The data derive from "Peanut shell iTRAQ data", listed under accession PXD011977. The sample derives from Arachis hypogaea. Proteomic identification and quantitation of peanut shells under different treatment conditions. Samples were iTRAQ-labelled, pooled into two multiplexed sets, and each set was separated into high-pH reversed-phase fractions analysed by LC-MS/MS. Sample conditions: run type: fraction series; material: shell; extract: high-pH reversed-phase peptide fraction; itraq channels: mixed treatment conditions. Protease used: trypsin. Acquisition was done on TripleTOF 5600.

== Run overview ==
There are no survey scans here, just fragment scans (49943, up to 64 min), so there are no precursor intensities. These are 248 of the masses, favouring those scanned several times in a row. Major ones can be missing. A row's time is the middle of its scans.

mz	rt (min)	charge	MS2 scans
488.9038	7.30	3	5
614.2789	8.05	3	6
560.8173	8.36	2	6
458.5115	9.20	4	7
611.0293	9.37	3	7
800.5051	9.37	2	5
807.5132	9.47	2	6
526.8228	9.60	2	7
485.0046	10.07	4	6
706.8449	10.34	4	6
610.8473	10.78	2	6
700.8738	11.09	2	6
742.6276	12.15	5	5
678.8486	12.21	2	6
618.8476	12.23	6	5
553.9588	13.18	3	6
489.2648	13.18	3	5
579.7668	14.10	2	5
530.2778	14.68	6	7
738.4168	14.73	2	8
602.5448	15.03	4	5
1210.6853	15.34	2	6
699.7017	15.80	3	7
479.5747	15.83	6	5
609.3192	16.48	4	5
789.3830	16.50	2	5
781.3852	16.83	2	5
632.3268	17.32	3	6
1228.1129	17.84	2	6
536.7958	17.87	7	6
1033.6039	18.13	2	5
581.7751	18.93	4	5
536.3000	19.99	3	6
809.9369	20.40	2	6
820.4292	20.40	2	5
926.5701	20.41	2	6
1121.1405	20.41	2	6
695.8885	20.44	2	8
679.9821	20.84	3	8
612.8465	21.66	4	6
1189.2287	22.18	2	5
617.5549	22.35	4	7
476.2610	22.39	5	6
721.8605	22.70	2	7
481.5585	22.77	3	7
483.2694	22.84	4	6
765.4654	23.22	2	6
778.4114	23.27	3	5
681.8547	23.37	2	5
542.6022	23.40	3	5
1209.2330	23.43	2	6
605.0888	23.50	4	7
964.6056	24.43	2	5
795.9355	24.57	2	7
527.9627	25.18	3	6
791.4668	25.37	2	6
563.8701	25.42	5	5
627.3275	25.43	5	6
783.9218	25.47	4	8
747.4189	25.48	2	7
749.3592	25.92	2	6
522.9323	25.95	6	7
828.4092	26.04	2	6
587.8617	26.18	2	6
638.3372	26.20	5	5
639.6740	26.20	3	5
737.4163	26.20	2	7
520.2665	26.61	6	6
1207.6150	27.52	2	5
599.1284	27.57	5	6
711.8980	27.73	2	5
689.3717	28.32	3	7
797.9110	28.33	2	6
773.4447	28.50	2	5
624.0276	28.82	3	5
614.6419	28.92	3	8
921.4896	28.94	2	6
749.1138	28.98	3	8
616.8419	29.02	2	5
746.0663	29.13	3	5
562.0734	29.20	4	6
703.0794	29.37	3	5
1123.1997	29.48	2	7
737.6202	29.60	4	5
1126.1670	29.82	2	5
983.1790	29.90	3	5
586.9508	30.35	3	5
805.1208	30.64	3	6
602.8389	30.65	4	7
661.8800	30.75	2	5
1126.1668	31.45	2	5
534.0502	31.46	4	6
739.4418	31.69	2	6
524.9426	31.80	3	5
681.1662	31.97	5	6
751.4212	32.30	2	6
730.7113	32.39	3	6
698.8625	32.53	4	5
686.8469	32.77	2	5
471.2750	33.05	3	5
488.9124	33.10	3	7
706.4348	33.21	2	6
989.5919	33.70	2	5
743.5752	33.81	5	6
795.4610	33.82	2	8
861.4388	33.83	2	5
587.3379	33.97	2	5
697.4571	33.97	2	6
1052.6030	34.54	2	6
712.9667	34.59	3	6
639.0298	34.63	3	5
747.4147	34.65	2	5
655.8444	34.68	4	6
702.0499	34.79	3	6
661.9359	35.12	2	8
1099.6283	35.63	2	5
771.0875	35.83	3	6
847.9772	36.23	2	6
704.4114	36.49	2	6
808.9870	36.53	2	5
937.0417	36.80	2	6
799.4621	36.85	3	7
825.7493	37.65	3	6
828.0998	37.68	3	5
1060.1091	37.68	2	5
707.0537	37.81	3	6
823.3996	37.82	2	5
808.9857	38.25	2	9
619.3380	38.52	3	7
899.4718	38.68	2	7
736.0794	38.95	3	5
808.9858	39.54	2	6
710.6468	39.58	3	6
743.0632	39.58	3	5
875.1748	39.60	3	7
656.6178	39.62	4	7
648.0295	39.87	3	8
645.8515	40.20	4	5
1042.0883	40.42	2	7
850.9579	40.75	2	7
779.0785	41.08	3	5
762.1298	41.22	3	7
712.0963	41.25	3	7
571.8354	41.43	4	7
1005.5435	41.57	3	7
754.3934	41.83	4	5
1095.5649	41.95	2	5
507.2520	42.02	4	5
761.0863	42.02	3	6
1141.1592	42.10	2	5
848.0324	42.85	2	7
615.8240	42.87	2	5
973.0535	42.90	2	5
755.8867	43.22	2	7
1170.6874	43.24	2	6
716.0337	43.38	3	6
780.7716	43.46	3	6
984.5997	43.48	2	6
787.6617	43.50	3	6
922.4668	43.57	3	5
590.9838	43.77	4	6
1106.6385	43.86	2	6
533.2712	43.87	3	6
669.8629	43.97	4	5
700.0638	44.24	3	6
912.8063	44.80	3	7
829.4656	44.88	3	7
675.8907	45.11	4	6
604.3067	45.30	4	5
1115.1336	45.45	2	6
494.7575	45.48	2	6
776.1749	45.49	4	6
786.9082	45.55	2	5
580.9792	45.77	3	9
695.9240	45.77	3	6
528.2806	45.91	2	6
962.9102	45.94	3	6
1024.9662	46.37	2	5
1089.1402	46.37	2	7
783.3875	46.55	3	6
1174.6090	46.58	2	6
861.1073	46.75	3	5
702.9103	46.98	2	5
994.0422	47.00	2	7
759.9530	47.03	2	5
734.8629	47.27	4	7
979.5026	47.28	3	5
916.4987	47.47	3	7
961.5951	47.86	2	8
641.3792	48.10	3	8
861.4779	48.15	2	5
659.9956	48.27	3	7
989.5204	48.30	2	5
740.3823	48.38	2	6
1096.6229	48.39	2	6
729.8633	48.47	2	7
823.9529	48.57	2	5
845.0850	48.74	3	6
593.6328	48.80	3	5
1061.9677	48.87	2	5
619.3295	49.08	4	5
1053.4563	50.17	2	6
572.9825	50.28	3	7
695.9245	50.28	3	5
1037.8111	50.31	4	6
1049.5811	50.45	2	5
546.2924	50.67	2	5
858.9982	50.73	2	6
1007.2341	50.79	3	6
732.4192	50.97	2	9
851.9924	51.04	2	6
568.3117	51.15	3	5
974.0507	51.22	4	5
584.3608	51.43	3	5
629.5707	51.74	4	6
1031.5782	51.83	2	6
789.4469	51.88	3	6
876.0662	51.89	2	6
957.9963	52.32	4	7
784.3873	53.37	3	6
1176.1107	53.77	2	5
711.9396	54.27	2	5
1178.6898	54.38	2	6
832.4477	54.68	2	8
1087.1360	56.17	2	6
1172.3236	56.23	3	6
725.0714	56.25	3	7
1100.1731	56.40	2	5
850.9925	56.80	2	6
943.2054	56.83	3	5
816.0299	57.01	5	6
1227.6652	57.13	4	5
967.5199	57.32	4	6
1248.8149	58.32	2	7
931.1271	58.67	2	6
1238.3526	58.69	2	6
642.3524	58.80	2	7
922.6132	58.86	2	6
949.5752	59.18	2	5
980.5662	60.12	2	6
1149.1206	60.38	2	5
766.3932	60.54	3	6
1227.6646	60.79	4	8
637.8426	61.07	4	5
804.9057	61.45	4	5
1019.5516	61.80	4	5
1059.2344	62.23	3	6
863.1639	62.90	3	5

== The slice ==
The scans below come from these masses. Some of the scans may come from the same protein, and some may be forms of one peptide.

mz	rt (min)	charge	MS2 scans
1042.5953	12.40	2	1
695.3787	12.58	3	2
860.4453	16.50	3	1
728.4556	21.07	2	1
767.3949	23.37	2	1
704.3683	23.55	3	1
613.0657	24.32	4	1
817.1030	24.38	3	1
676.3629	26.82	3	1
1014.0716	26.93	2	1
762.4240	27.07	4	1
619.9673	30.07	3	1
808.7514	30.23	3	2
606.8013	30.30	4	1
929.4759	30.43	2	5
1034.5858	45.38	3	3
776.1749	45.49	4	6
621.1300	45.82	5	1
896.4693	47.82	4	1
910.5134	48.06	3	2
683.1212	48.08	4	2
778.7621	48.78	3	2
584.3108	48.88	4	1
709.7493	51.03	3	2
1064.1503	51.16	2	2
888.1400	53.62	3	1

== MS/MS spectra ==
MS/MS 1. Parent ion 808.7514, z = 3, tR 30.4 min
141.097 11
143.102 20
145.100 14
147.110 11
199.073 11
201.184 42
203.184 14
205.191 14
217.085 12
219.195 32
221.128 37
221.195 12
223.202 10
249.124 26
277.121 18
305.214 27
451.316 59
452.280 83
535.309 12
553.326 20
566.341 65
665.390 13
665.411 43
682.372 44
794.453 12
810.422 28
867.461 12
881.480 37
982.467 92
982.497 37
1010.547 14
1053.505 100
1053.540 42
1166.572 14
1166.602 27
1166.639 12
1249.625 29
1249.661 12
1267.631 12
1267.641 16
Candidate: (itraq8)-FTEQGDALTFESEVDK(itraq8)
Conf.: 99%
From: glucose-6-phosphate 1-epimerase (Ahy_A04g020443, A0A445DHQ6)
Assigned peaks: internal TF-CO 221.128 | internal TF 249.124 | whole tag 305.214 | y1 451.316 | b1 452.280 | b2-H2O 535.309 | b2 553.326 | y2 566.341 | y3 665.411 | b3 682.372 | y4 794.453 | b4 810.422 | b5 867.461 | y5 881.480 | b6 982.467 | y6 1010.547 | b7 1053.505 | b8 1166.602 | b9-H2O 1249.625 | b9 1267.641

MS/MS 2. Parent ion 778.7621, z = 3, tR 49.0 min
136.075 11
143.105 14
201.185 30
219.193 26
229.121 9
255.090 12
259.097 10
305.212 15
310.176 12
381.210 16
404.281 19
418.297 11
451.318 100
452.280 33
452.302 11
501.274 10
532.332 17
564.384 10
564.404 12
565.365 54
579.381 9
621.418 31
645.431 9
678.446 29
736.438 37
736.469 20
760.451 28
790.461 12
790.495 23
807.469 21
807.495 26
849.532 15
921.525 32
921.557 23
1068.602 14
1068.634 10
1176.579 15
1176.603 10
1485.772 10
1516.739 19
Candidate: (itraq8)-FILENFSENSLDGLK(itraq8)
Conf.: 99%
From: Xylulose kinase (Ahy_A07g033302, A0A445C8W8)
Assigned peaks: whole tag 305.212 | y1 451.318 | b1 452.280 | y2 564.404 | b2 565.365 | y3 621.418 | b3 678.446 | y4 736.438 | b4 807.495 | y5 849.532 | b5 921.525 | b6 1068.602 | b10 1485.772

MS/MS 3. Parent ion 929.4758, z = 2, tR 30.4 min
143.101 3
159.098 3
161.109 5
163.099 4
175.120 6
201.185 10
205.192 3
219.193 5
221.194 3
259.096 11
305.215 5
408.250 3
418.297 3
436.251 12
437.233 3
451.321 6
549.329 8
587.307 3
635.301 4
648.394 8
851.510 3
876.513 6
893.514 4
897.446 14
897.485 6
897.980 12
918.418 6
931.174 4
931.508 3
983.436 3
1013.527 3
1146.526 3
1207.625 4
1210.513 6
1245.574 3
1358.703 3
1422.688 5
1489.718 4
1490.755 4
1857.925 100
Candidate: (itraq8)-MLVLDESDEM(ox)LSR
Conf.: 99%
From: RNA helicase (Ahy_A03g010384, A0A445DMJ3)
Assigned peaks: y1 175.120 | a1 408.250 | b1 436.251 | b2 549.329 | b3 648.394 | b5 876.513 | y8-CH4SO 918.418 | y10-CH4SO 1146.526 | b8 1207.625 | y10 1210.513 | y12 1422.688 | parent 1857.925

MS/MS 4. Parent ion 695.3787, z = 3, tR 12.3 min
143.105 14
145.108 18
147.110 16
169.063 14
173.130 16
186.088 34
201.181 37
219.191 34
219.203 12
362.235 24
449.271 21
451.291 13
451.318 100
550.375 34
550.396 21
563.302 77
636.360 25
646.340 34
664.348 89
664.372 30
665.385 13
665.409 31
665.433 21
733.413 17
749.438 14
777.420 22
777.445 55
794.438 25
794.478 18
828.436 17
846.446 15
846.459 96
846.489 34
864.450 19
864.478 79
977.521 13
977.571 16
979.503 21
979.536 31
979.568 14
Candidate: (itraq8)-GSNTLSIQGQEDVK(itraq8)
Conf.: 99%
From: CAF17 C-terminal domain-containing protein (Ahy_B05g079077, A0A444Z8X5)
Assigned peaks: internal QG 186.088 | b1 362.235 | b2 449.271 | y1 451.318 | y2 550.396 | b3 563.302 | a4 636.360 | b4-H2O 646.340 | b4 664.348 | y3 665.409 | y4-NH3 777.420 | b5 777.445 | b6-H2O 846.459 | b6 864.478 | b7 977.571 | y6 979.536

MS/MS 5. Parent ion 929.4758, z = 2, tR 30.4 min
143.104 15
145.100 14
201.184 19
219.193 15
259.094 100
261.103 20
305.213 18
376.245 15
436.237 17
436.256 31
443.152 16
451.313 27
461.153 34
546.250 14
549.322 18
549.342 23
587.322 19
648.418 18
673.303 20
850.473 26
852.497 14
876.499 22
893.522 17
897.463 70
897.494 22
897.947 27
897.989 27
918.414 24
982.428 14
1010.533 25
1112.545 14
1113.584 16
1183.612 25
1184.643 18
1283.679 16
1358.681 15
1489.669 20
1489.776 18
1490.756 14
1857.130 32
Candidate: (itraq8)-MLVLDESDEM(ox)LSR
Conf.: 90%
From: RNA helicase (Ahy_A03g010384, A0A445DMJ3)
Assigned peaks: whole tag 305.213 | b1 436.256 | b2 549.342 | y5-CH4SO 587.322 | b3 648.418 | y8 982.428

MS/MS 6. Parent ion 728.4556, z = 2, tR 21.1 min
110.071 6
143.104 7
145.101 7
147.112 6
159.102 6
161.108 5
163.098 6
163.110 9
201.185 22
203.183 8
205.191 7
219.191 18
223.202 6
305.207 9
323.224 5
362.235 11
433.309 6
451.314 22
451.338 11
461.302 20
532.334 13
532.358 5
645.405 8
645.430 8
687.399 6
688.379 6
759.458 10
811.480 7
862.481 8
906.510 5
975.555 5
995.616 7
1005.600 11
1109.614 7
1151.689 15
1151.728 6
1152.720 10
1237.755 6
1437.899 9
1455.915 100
Candidate: (itraq8)-GVAINFVK(itraq8)
Conf.: 99%
From: RNA helicase (Ahy_A03g010384, A0A445DMJ3)
Assigned peaks: b1 362.235 | a2 433.309 | y1 451.314 | b2 461.302 | b3 532.334 | b4 645.430 | b5 759.458 | y6 995.616 | b7 1005.600 | parent 1455.915

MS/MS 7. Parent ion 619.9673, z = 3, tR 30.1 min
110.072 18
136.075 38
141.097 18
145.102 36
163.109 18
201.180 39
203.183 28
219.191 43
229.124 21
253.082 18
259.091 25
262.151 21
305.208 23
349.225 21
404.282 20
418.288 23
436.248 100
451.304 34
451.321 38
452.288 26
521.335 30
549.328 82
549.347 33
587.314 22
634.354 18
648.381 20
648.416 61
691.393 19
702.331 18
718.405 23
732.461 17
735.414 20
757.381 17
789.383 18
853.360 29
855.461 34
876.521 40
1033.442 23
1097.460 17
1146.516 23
The same neutral mass as scan 3, in a different charge state and at about the same time. Shared peaks include scan 3's b1, b2 and b5.
Candidate: (itraq8)-MLVLDESDEM(ox)LSR
Conf.: 99%
From: RNA helicase (Ahy_A03g010384, A0A445DMJ3)
Assigned peaks: y2 262.151 | b1 436.248 | a2 521.335 | b2 549.328 | y5-CH4SO 587.314 | b3 648.416 | y7 853.360 | b5 876.521 | y9-CH4SO 1033.442 | y9 1097.460

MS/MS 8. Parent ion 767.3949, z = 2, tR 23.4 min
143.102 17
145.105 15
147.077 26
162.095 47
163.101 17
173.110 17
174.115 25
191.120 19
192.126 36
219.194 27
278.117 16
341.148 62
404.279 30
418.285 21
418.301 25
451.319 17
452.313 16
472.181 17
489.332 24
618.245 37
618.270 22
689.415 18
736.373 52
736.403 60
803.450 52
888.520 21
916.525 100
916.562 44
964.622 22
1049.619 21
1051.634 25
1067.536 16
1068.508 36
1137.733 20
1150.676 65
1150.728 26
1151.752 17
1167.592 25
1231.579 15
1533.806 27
Candidate: (itraq8)-LAAEGGIPDQMQ
Conf.: 99%
From: AAA+ ATPase domain-containing protein (Ahy_B05g079341, A0A444Z9K2)
Assigned peaks: y1 147.077 | y2 278.117 | internal PDQ 341.148 | b1 418.301 | b2 489.332 | y5 618.245 | b4 689.415 | b6 803.450 | b7 916.525

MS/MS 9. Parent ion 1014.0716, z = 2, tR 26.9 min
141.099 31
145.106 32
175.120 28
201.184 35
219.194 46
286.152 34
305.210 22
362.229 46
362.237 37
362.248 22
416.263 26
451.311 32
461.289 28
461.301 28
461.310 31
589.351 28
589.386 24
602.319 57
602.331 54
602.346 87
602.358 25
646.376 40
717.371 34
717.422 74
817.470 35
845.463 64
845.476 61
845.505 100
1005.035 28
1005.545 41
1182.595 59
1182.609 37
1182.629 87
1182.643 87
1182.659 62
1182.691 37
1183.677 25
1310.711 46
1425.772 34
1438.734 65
Candidate: (itraq8)-GVQGAQPGPTLDWIQR
Conf.: 99%
From: non-specific protein-tyrosine kinase (DS421_19g668730, A0A6B9VEA7)
Assigned peaks: y1 175.120 | y2-NH3 286.152 | b1 362.237 | y3 416.263 | b2 461.301 | b3 589.351 | y4 602.346 | b4 646.376 | y5 717.371 | b5 717.422 | b6 845.476 | parent-H2O++ 1005.035 | parent-NH3++ 1005.545 | y10 1182.629 | b11 1310.711 | b12 1425.772 | y13 1438.734

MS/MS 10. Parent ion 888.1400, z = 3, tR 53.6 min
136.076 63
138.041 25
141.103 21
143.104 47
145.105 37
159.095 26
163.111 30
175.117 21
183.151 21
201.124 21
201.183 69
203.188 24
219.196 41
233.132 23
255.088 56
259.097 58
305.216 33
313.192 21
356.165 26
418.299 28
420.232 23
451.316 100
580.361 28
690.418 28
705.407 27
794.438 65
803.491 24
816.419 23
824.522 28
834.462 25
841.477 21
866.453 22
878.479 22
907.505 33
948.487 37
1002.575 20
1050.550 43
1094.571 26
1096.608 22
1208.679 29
Candidate: (itraq8)-GVFEGLESLVDVGGGTGTMTK(itraq8)
Conf.: 60%
From: isoflavone 7-O-methyltransferase (Ahy_A03g015175, A0A445DZR4), if the peptide is right
Assigned peaks: y1 451.316 | b5 794.438 | y5 841.477 | b6 907.505

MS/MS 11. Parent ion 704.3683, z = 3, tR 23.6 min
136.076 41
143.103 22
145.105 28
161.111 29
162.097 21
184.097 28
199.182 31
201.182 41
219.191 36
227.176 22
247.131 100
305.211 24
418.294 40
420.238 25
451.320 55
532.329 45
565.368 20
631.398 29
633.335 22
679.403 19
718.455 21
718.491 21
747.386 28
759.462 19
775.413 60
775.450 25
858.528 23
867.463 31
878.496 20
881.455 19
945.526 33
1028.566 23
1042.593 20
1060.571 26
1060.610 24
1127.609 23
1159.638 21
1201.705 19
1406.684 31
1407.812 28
Candidate: IINEPTAAALSYGMNNK(itraq8)
Conf.: 85%
From: Heat shock 70 kDa protein, mitochondrial (Ahy_A10g050887, A0A445BAR6)
Assigned peaks: immonium Y 136.076 | a2 199.182 | b2 227.176 | whole tag 305.211 | y1 451.320 | y2 565.368 | y3 679.403 | y5 867.463 | b9 881.455

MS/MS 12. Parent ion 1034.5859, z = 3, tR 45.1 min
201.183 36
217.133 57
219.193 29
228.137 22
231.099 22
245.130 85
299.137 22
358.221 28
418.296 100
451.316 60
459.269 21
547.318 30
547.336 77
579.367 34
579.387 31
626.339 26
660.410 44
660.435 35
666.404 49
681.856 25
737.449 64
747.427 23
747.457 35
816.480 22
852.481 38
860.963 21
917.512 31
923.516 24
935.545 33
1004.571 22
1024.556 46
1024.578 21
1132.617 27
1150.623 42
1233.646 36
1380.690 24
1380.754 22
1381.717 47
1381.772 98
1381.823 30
Candidate: (itraq8)-IELSSTSQTEINLPFITADASGAK(itraq8)
Conf.: 99%
From: Heat shock 70 kDa protein, mitochondrial (Ahy_A10g050887, A0A445BAR6)
Assigned peaks: internal PF-CO 217.133 | internal TE 231.099 | internal PF 245.130 | b1 418.296 | y1 451.316 | b2 547.336 | y3 579.367 | b3 660.435 | y4 666.404 | y5 737.449 | b4 747.457 | b5-H2O 816.480 | y6 852.481 | b6-H2O 917.512 | y7 923.516 | b6 935.545 | b7-H2O 1004.571 | y8 1024.556 | b8-H2O 1132.617 | b8 1150.623 | b9-H2O 1233.646 | b10 1380.690 | y11 1381.772

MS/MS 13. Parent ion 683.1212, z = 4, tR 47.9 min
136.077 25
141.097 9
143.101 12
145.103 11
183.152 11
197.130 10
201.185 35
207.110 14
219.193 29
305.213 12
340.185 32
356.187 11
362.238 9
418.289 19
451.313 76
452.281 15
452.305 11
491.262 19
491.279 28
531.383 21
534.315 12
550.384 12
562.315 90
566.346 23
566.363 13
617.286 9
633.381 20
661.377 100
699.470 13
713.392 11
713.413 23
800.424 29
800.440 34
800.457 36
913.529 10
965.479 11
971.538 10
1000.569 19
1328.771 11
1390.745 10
Candidate: (itraq8)-GEAVPLEYNLAGLNAISFDK(itraq8)
Conf.: 99%
From: CAF17 C-terminal domain-containing protein (Ahy_B05g079077, A0A444Z8X5)
Assigned peaks: immonium Y 136.077 | internal VP 197.130 | whole tag 305.213 | internal PLE 340.185 | b1 362.238 | y1 451.313 | b2 491.279 | a3 534.315 | b3 562.315 | y2 566.346 | b4 661.377 | y3 713.413 | y4 800.440 | y5 913.529 | b7 1000.569 | b10 1390.745

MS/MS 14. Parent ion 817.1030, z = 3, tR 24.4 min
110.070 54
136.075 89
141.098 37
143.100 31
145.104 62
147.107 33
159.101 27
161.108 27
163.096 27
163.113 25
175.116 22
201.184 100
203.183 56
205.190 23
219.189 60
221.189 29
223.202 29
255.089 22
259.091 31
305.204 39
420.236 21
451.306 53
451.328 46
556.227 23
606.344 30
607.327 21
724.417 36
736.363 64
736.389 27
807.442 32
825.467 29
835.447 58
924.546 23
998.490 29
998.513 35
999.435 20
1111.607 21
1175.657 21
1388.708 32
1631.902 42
Candidate: (itraq8)-GSSAEVYLYGGHVTSWK(itraq8)
Conf.: 99%
From: glucose-6-phosphate 1-epimerase (Ahy_A04g020443, A0A445DHQ6)
Assigned peaks: immonium H 110.070 | immonium Y 136.075 | b4 607.327 | y3 724.417 | b5 736.389 | y4 825.467 | b6 835.447 | y5 924.546 | b7 998.513 | b8 1111.607 | y8 1175.657 | b11 1388.708

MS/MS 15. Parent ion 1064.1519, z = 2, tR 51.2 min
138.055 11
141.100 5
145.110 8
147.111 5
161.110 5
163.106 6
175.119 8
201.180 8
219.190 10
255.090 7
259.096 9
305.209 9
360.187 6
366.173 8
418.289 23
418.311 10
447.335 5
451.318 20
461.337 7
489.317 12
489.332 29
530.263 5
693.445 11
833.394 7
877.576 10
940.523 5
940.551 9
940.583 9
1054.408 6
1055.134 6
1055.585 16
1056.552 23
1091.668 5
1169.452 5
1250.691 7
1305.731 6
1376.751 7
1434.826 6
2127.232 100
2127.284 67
Candidate: (itraq8)-LAPTYSVVDAILEK(itraq8)
Conf.: 90%
From: Serine/threonine-protein phosphatase (Ahy_B03g067224, A0A445A6G8)
Assigned peaks: b1 418.289 | y1 451.318 | a2 461.337 | b2 489.332 | y3 693.445 | y5 877.576 | parent-H2O++ 1055.134 | y7 1091.668 | b9 1250.691 | b11 1434.826

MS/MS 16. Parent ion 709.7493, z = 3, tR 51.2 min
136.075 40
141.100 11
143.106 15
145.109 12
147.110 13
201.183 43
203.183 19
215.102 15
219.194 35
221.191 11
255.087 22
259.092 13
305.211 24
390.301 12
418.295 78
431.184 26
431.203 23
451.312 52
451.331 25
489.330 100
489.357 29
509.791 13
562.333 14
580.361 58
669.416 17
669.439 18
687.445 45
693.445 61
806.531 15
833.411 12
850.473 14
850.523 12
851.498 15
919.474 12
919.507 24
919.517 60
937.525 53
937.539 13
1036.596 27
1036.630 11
Same neutral mass as scan 15, in a different charge state and at about the same time. The peaks in common include scan 15's b1, b2, y1 and y3.
Candidate: (itraq8)-LAPTYSVVDAILEK(itraq8)
Conf.: 99%
From: Serine/threonine-protein phosphatase (Ahy_B03g067224, A0A445A6G8)
Assigned peaks: immonium Y 136.075 | internal VD 215.102 | whole tag 305.211 | a1 390.301 | b1 418.295 | y1 451.312 | b2 489.330 | y2 580.361 | b4-H2O 669.416 | b4 687.445 | y3 693.445 | y4 806.531 | b6-H2O 919.517 | b6 937.525 | b7 1036.596

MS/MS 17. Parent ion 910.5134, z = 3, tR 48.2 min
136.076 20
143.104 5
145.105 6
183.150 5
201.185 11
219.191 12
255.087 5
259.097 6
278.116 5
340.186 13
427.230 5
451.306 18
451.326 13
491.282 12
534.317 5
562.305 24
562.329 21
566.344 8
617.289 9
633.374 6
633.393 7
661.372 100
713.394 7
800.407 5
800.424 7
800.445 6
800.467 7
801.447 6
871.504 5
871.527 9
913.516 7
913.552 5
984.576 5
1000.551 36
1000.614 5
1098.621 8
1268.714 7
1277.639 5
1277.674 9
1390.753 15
Same neutral mass as scan 13, at another charge and at about the same time. Recurring here: scan 13's b2, b3, b4, b7, b10, y2, y4 and y5.
Candidate: (itraq8)-GEAVPLEYNLAGLNAISFDK(itraq8)
Conf.: 99%
From: CAF17 C-terminal domain-containing protein (Ahy_B05g079077, A0A444Z8X5)
Assigned peaks: immonium Y 136.076 | internal YN 278.116 | internal PLE 340.186 | y1 451.326 | b2 491.282 | a3 534.317 | b3 562.305 | y2 566.344 | internal PLEYN 617.289 | b4 661.372 | y4 800.445 | b6 871.527 | y5 913.516 | y6 984.576 | b7 1000.551 | y7 1098.621 | y9 1268.714 | b9 1277.674 | b10 1390.753

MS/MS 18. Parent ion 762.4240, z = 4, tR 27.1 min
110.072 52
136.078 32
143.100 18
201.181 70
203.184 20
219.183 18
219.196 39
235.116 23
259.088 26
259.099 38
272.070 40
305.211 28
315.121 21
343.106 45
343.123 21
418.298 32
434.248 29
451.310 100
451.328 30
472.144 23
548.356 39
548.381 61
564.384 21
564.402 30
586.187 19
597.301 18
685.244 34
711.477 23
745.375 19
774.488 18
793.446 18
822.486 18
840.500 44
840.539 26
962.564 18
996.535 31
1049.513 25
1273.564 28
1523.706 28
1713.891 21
Candidate: (itraq8)-EYITANPILHQEYATTIVHPK(itraq8)
Conf.: 75%
From: START domain-containing protein (Ahy_B01g055238, A0A445AVS1), if the peptide is right
Assigned peaks: immonium H 110.072 | immonium Y 136.078 | whole tag 305.211 | b1 434.248 | y1 451.310 | y2 548.381 | b2 597.301 | b4-H2O 793.446 | b6 996.535 | b12 1713.891

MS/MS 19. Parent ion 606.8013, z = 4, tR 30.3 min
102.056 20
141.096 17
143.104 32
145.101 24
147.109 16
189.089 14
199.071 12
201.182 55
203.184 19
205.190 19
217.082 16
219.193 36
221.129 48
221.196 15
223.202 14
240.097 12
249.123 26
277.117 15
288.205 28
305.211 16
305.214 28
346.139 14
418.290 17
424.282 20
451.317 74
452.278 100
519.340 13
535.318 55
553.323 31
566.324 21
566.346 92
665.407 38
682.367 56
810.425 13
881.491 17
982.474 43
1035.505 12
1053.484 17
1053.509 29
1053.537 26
Same neutral mass as scan 1, at another charge and at about the same time. Shared peaks include scan 1's b3, b4, b6, b7, y1, y2, y3 and y5.
Candidate: (itraq8)-FTEQGDALTFESEVDK(itraq8)
Conf.: 99%
From: glucose-6-phosphate 1-epimerase (Ahy_A04g020443, A0A445DHQ6)
Assigned peaks: internal ES-H2O 199.071 | internal ES 217.082 | internal TF-CO 221.129 | internal TF 249.123 | internal FE 277.117 | whole tag 305.211 | a1 424.282 | y1 451.317 | b1 452.278 | b2-H2O 535.318 | b2 553.323 | y2 566.346 | y3 665.407 | b3 682.367 | b4 810.425 | y5 881.491 | b6 982.474 | b7-H2O 1035.505 | b7 1053.509

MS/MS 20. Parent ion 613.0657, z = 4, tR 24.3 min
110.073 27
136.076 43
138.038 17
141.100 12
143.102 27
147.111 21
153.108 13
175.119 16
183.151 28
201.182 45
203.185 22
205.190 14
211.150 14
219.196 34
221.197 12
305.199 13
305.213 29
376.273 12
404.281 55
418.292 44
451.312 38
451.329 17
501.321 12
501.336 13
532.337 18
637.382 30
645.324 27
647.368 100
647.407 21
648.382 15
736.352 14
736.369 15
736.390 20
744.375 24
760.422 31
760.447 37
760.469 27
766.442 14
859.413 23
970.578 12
Candidate: (itraq8)-GSSAEVYLYGGHVTSWK(itraq8)
Conf.: 60%
From: glucose-6-phosphate 1-epimerase (Ahy_A04g020443, A0A445DHQ6), if the peptide is right
Assigned peaks: immonium H 110.073 | immonium Y 136.076 | whole tag 305.213 | y1 451.312 | b5 736.369

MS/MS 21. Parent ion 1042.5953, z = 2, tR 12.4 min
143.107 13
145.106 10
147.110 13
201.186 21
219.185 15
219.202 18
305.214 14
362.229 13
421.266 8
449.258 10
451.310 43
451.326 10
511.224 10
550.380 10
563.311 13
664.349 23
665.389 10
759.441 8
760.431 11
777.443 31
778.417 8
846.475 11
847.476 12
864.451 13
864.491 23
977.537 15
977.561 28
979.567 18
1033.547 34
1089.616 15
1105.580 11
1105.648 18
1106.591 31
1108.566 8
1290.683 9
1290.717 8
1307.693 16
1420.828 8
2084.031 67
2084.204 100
Same neutral mass as scan 4, at another charge and at about the same time. Shared peaks include scan 4's b1, b3, b4, b5, b7 and y1.
Candidate: (itraq8)-GSNTLSIQGQEDVK(itraq8)
Conf.: 99%
From: CAF17 C-terminal domain-containing protein (Ahy_B05g079077, A0A444Z8X5)
Assigned peaks: b1 362.229 | a2 421.266 | b2 449.258 | y1 451.326 | y2 550.380 | b3 563.311 | b4 664.349 | b5-H2O 759.441 | b5 777.443 | b6-H2O 846.475 | b6-H2O iso1 847.476 | b6 864.451 | b7 977.561 | parent-H2O++ 1033.547 | b10 1290.683 | y9 1307.693

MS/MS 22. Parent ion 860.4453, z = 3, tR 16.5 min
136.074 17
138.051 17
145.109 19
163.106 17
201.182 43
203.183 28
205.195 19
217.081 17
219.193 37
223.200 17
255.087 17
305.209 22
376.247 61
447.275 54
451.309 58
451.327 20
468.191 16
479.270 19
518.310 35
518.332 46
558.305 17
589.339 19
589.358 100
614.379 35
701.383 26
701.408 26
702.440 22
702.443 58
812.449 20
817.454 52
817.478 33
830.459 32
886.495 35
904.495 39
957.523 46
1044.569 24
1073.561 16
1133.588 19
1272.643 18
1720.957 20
Candidate: (itraq8)-AAAALDSASASSEANQESYK(itraq8)
Conf.: 99%
From: Filament-like plant protein (Ahy_B06g079835, A0A444YGD4)
Assigned peaks: immonium Y 136.074 | internal SE 217.081 | whole tag 305.209 | b1 376.247 | y1 451.327 | b3 518.332 | b4 589.358 | y2 614.379 | y3 701.408 | b5 702.443 | y4-H2O 812.449 | b6 817.478 | y4 830.459 | b7-H2O 886.495 | b7 904.495 | b8-H2O 957.523 | b9-H2O 1044.569 | b10 1133.588 | y8 1272.643

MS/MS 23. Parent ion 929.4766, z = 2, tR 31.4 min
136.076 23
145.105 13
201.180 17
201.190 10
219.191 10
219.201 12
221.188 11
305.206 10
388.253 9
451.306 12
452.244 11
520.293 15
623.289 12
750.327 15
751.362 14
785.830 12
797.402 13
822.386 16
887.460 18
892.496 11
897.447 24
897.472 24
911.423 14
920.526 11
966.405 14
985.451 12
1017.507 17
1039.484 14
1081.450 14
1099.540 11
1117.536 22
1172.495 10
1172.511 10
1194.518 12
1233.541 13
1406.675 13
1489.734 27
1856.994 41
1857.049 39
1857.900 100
Candidate: (itraq8)-M(ox)LVLDESDEMLSR
Conf.: 90%
From: RNA helicase (Ahy_A03g010384, A0A445DMJ3)
Assigned peaks: b1 452.244 | y6 750.327 | b5 892.496 | y8 966.405 | y9 1081.450 | y10 1194.518 | y12 1406.675 | parent 1857.900

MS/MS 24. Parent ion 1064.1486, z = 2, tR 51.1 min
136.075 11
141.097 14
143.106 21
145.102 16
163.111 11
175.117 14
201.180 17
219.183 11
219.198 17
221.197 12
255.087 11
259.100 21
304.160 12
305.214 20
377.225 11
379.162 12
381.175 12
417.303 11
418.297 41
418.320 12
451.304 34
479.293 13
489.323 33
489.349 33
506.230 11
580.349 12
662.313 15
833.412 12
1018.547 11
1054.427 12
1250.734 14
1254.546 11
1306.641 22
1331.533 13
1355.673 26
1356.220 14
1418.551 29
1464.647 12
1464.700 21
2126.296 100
Candidate: (itraq8)-LAPTYSVVDAILEK(itraq8)
Conf.: 60%
From: Serine/threonine-protein phosphatase (Ahy_B03g067224, A0A445A6G8), if the peptide is right
Assigned peaks: immonium Y 136.075 | whole tag 305.214 | b1 418.297 | y2 580.349

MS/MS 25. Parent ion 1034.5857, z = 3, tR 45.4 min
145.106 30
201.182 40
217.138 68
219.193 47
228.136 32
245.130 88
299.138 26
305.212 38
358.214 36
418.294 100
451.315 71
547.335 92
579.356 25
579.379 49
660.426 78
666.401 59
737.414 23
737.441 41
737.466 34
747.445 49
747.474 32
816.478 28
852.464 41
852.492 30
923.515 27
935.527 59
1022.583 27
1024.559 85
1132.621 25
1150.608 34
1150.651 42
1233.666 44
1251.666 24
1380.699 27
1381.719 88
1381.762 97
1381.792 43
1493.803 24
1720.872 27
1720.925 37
Same precursor as scan 12 and at about the same time. The peaks in common include that scan's y1, y3, y4, y5, y6, y7, y8 and y11.
Candidate: (itraq8)-IELSSTSQTEINLPFITADASGAK(itraq8)
Conf.: 99%
From: Heat shock 70 kDa protein, mitochondrial (Ahy_A10g050887, A0A445BAR6)
Assigned peaks: whole tag 305.212 | b1 418.294 | y1 451.315 | b2 547.335 | y3 579.379 | b3 660.426 | y4 666.401 | y5 737.441 | b4 747.445 | b5-H2O 816.478 | y6 852.464 | y14-H2O++ 852.492 | y7 923.515 | b6 935.527 | b7 1022.583 | y8 1024.559 | b8-H2O 1132.621 | b8 1150.608 | b9-H2O 1233.666 | b9 1251.666 | b10 1380.699 | y11 1381.762 | b11 1493.803 | b13 1720.925

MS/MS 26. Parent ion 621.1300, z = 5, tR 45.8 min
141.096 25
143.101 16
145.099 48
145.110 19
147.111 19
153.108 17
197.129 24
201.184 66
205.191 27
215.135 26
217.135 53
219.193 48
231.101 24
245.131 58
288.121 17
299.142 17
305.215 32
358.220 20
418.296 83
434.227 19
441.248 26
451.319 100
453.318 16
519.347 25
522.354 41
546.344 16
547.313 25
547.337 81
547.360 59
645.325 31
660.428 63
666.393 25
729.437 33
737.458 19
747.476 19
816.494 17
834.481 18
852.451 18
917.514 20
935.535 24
The same neutral mass as scan 25, in a different charge state and at about the same time. Recurring here: that scan's b1, b2, b3, b6, y1 and y5.
Candidate: (itraq8)-IELSSTSQTEINLPFITADASGAK(itraq8)
Conf.: 90%
From: Heat shock 70 kDa protein, mitochondrial (Ahy_A10g050887, A0A445BAR6)
Assigned peaks: internal TAD 288.121 | b1 418.296 | y1 451.319 | a2 519.347 | y2 522.354 | b2 547.337 | internal PFITAD 645.325 | b3 660.428 | b4-H2O 729.437 | y5 737.458 | b5 834.481 | b6-H2O 917.514 | b6 935.535

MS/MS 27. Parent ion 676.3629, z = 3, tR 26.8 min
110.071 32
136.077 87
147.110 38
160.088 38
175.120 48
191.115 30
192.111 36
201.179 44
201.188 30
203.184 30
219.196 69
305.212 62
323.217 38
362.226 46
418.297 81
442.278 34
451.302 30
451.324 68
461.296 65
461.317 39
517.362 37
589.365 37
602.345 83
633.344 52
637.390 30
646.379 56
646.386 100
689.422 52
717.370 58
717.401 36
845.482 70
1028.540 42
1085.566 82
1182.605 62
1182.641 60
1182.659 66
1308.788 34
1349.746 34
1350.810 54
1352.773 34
Same neutral mass as scan 9, at another charge and at about the same time. Shared peaks include scan 9's b2, b3, b4, b6, y1, y4, y5 and y10.
Candidate: (itraq8)-GVQGAQPGPTLDWIQR
Conf.: 99%
From: non-specific protein-tyrosine kinase (DS421_19g668730, A0A6B9VEA7)
Assigned peaks: y1 175.120 | whole tag 305.212 | b2 461.296 | b3 589.365 | y4 602.345 | b4 646.379 | y5 717.370 | b6 845.482 | y8 1028.540 | y9 1085.566 | y10 1182.641

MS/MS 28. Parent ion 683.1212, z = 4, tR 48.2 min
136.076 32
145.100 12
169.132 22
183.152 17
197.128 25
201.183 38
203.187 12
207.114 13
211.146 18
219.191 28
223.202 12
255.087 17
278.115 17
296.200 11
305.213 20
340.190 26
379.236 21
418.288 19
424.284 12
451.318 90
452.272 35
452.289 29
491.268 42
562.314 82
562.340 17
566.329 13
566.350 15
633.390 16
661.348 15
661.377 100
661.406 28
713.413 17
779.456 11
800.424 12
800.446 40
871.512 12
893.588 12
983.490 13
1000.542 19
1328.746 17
Same precursor as scan 13 and at about the same time. The peaks in common include scan 13's b2, b3, b4, y1, y2, y3 and y4.
Candidate: (itraq8)-GEAVPLEYNLAGLNAISFDK(itraq8)
Conf.: 90%
From: CAF17 C-terminal domain-containing protein (Ahy_B05g079077, A0A444Z8X5)
Assigned peaks: immonium Y 136.076 | internal VP-CO 169.132 | internal VP 197.128 | internal PL 211.146 | internal YN 278.115 | whole tag 305.213 | y1 451.318 | b2 491.268 | b3 562.314 | y2 566.350 | a4 633.390 | b4 661.377 | y3 713.413 | y4 800.446 | b6 871.512

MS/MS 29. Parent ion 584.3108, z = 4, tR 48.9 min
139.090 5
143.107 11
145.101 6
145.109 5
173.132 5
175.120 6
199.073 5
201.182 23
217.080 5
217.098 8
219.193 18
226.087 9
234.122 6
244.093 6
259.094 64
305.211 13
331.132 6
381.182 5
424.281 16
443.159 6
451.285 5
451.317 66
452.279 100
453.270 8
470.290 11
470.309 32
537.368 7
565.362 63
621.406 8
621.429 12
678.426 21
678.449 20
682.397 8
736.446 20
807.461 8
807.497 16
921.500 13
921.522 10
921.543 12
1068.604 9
The same neutral mass as scan 2, in a different charge state and at about the same time. The peaks in common include scan 2's b2, b3, b4, b5, b6, y1, y3 and y4.
Candidate: (itraq8)-FILENFSENSLDGLK(itraq8)
Conf.: 99%
From: Xylulose kinase (Ahy_A07g033302, A0A445C8W8)
Assigned peaks: internal SE-H2O 199.073 | internal SE 217.080 | internal EN 244.093 | whole tag 305.211 | a1 424.281 | y1 451.317 | b1 452.279 | a2 537.368 | b2 565.362 | y3 621.429 | b3 678.449 | y4 736.446 | b4 807.497 | b5 921.543 | b6 1068.604

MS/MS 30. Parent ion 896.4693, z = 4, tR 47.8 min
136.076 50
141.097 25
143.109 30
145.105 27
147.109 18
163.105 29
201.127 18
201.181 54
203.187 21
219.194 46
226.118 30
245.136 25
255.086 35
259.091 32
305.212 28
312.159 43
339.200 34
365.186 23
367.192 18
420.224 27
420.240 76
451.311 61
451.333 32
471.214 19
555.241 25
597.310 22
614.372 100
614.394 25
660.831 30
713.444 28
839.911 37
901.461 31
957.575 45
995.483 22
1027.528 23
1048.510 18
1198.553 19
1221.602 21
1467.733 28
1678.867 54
Candidate: (itraq8)-DPNPGLEGHVFPNPVDAN(deam)GYMVMLVYK(itraq8)
Conf.: 65%
Other possibilities: (itraq8)-DPNPGLEGHVFPNPVDANGYMVMLVYK(itraq8) selected as M+1 (prob. 25%)
From: Xylulose kinase (Ahy_A07g033302, A0A445C8W8)
Assigned peaks for the leading candidate: immonium Y 136.076 | whole tag 305.212 | b1 420.240 | y1 451.311 | y2 614.372 | b10++ 660.831 | y3 713.444 | b13++ 839.911 | y5 957.575 | b16++ 995.483 | b7 1027.528 | b20++ 1198.553 | b9 1221.602 | b11 1467.733 | b13 1678.867

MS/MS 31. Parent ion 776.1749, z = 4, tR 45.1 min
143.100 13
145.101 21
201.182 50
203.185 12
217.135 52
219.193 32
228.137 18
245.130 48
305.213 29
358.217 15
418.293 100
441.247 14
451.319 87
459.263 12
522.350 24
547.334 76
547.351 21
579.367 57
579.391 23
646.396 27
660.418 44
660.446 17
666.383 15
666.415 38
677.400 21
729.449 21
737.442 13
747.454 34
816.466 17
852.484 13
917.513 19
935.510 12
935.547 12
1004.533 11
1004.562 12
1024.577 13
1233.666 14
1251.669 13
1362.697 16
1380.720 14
Same neutral mass as scan 26, in a different charge state. Shared peaks include that scan's b1, b2, b3, b6, y1, y2 and y5.
Candidate: (itraq8)-IELSSTSQTEINLPFITADASGAK(itraq8)
Conf.: 99%
From: Heat shock 70 kDa protein, mitochondrial (Ahy_A10g050887, A0A445BAR6)
Assigned peaks: internal PF-CO 217.135 | internal PF 245.130 | whole tag 305.213 | b1 418.293 | y1 451.319 | y2 522.350 | b2 547.334 | y3 579.367 | b3 660.418 | y4 666.415 | b4-H2O 729.449 | y5 737.442 | b4 747.454 | b5-H2O 816.466 | y6 852.484 | b6-H2O 917.513 | b6 935.547 | b7-H2O 1004.562 | y8 1024.577 | b9-H2O 1233.666 | b9 1251.669 | b10-H2O 1362.697 | b10 1380.720

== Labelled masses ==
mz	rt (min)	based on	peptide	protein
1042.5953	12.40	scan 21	(itraq8)-GSNTLSIQGQEDVK(itraq8)	CAF17 C-terminal domain-containing protein (A0A444Z8X5)
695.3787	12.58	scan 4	(itraq8)-GSNTLSIQGQEDVK(itraq8)	CAF17 C-terminal domain-containing protein (A0A444Z8X5)
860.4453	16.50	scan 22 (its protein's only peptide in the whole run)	(itraq8)-AAAALDSASASSEANQESYK(itraq8)	Filament-like plant protein (A0A444YGD4) (rests on one peptide)
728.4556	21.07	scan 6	(itraq8)-GVAINFVK(itraq8)	RNA helicase (A0A445DMJ3)
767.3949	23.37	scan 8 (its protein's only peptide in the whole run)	(itraq8)-LAAEGGIPDQMQ	AAA+ ATPase domain-containing protein (A0A444Z9K2) (rests on one peptide)
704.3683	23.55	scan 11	IINEPTAAALSYGMNNK(itraq8)	Heat shock 70 kDa protein, mitochondrial (A0A445BAR6)
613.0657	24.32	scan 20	(itraq8)-GSSAEVYLYGGHVTSWK(itraq8) (uncertain)	glucose-6-phosphate 1-epimerase (A0A445DHQ6), if the peptide is right
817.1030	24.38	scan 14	(itraq8)-GSSAEVYLYGGHVTSWK(itraq8)	glucose-6-phosphate 1-epimerase (A0A445DHQ6)
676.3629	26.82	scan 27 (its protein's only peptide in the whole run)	(itraq8)-GVQGAQPGPTLDWIQR	non-specific protein-tyrosine kinase (A0A6B9VEA7) (rests on one peptide)
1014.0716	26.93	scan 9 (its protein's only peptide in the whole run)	(itraq8)-GVQGAQPGPTLDWIQR	non-specific protein-tyrosine kinase (A0A6B9VEA7) (rests on one peptide)
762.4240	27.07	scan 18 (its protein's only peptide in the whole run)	(itraq8)-EYITANPILHQEYATTIVHPK(itraq8) (uncertain)	START domain-containing protein (A0A445AVS1), if the peptide is right (rests on one peptide)
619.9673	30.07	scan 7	(itraq8)-MLVLDESDEM(ox)LSR	RNA helicase (A0A445DMJ3)
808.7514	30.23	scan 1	(itraq8)-FTEQGDALTFESEVDK(itraq8)	glucose-6-phosphate 1-epimerase (A0A445DHQ6)
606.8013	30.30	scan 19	(itraq8)-FTEQGDALTFESEVDK(itraq8)	glucose-6-phosphate 1-epimerase (A0A445DHQ6)
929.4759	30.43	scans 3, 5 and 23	(itraq8)-MLVLDESDEM(ox)LSR	RNA helicase (A0A445DMJ3)
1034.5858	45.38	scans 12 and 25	(itraq8)-IELSSTSQTEINLPFITADASGAK(itraq8)	Heat shock 70 kDa protein, mitochondrial (A0A445BAR6)
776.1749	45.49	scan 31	(itraq8)-IELSSTSQTEINLPFITADASGAK(itraq8)	Heat shock 70 kDa protein, mitochondrial (A0A445BAR6)
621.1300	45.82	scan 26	(itraq8)-IELSSTSQTEINLPFITADASGAK(itraq8)	Heat shock 70 kDa protein, mitochondrial (A0A445BAR6)
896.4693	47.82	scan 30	(itraq8)-DPNPGLEGHVFPNPVDAN(deam)GYMVMLVYK(itraq8) (uncertain)	Xylulose kinase (A0A445C8W8)
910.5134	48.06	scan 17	(itraq8)-GEAVPLEYNLAGLNAISFDK(itraq8)	CAF17 C-terminal domain-containing protein (A0A444Z8X5)
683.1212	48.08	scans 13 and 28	(itraq8)-GEAVPLEYNLAGLNAISFDK(itraq8)	CAF17 C-terminal domain-containing protein (A0A444Z8X5)
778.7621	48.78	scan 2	(itraq8)-FILENFSENSLDGLK(itraq8)	Xylulose kinase (A0A445C8W8)
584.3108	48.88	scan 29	(itraq8)-FILENFSENSLDGLK(itraq8)	Xylulose kinase (A0A445C8W8)
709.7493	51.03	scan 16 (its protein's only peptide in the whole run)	(itraq8)-LAPTYSVVDAILEK(itraq8)	Serine/threonine-protein phosphatase (A0A445A6G8) (rests on one peptide)
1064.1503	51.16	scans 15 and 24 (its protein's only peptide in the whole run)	(itraq8)-LAPTYSVVDAILEK(itraq8)	Serine/threonine-protein phosphatase (A0A445A6G8) (rests on one peptide)
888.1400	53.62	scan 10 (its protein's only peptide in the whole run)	(itraq8)-GVFEGLESLVDVGGGTGTMTK(itraq8) (uncertain)	isoflavone 7-O-methyltransferase (A0A445DZR4), if the peptide is right (rests on one peptide)

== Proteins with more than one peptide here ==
- Scans 1, 14 and 19: 2 peptides of glucose-6-phosphate 1-epimerase (Ahy_A04g020443, A0A445DHQ6). These scans cover residues 45-61 and 216-231 of its 345 residues. Scan 20 may belong here too.
- Scans 2, 29 and 30: 2 peptides of Xylulose kinase (Ahy_A07g033302, A0A445C8W8). These scans cover residues 316-342 and 398-412 of its 559 residues.
- Scans 3, 5, 6, 7 and 23: 2 peptides of RNA helicase (Ahy_A03g010384, A0A445DMJ3). These scans cover residues 184-196 and 376-383 of its 412 residues.
- Scans 4, 13, 17, 21 and 28: 2 peptides of CAF17 C-terminal domain-containing protein (Ahy_B05g079077, A0A444Z8X5). These scans cover residues 276-295 and 372-385 of its 408 residues.
- Scans 11, 12, 25, 26 and 31: 2 peptides of Heat shock 70 kDa protein, mitochondrial (Ahy_A10g050887, A0A445BAR6). These scans cover residues 214-230 and 311-334 of its 1949 residues.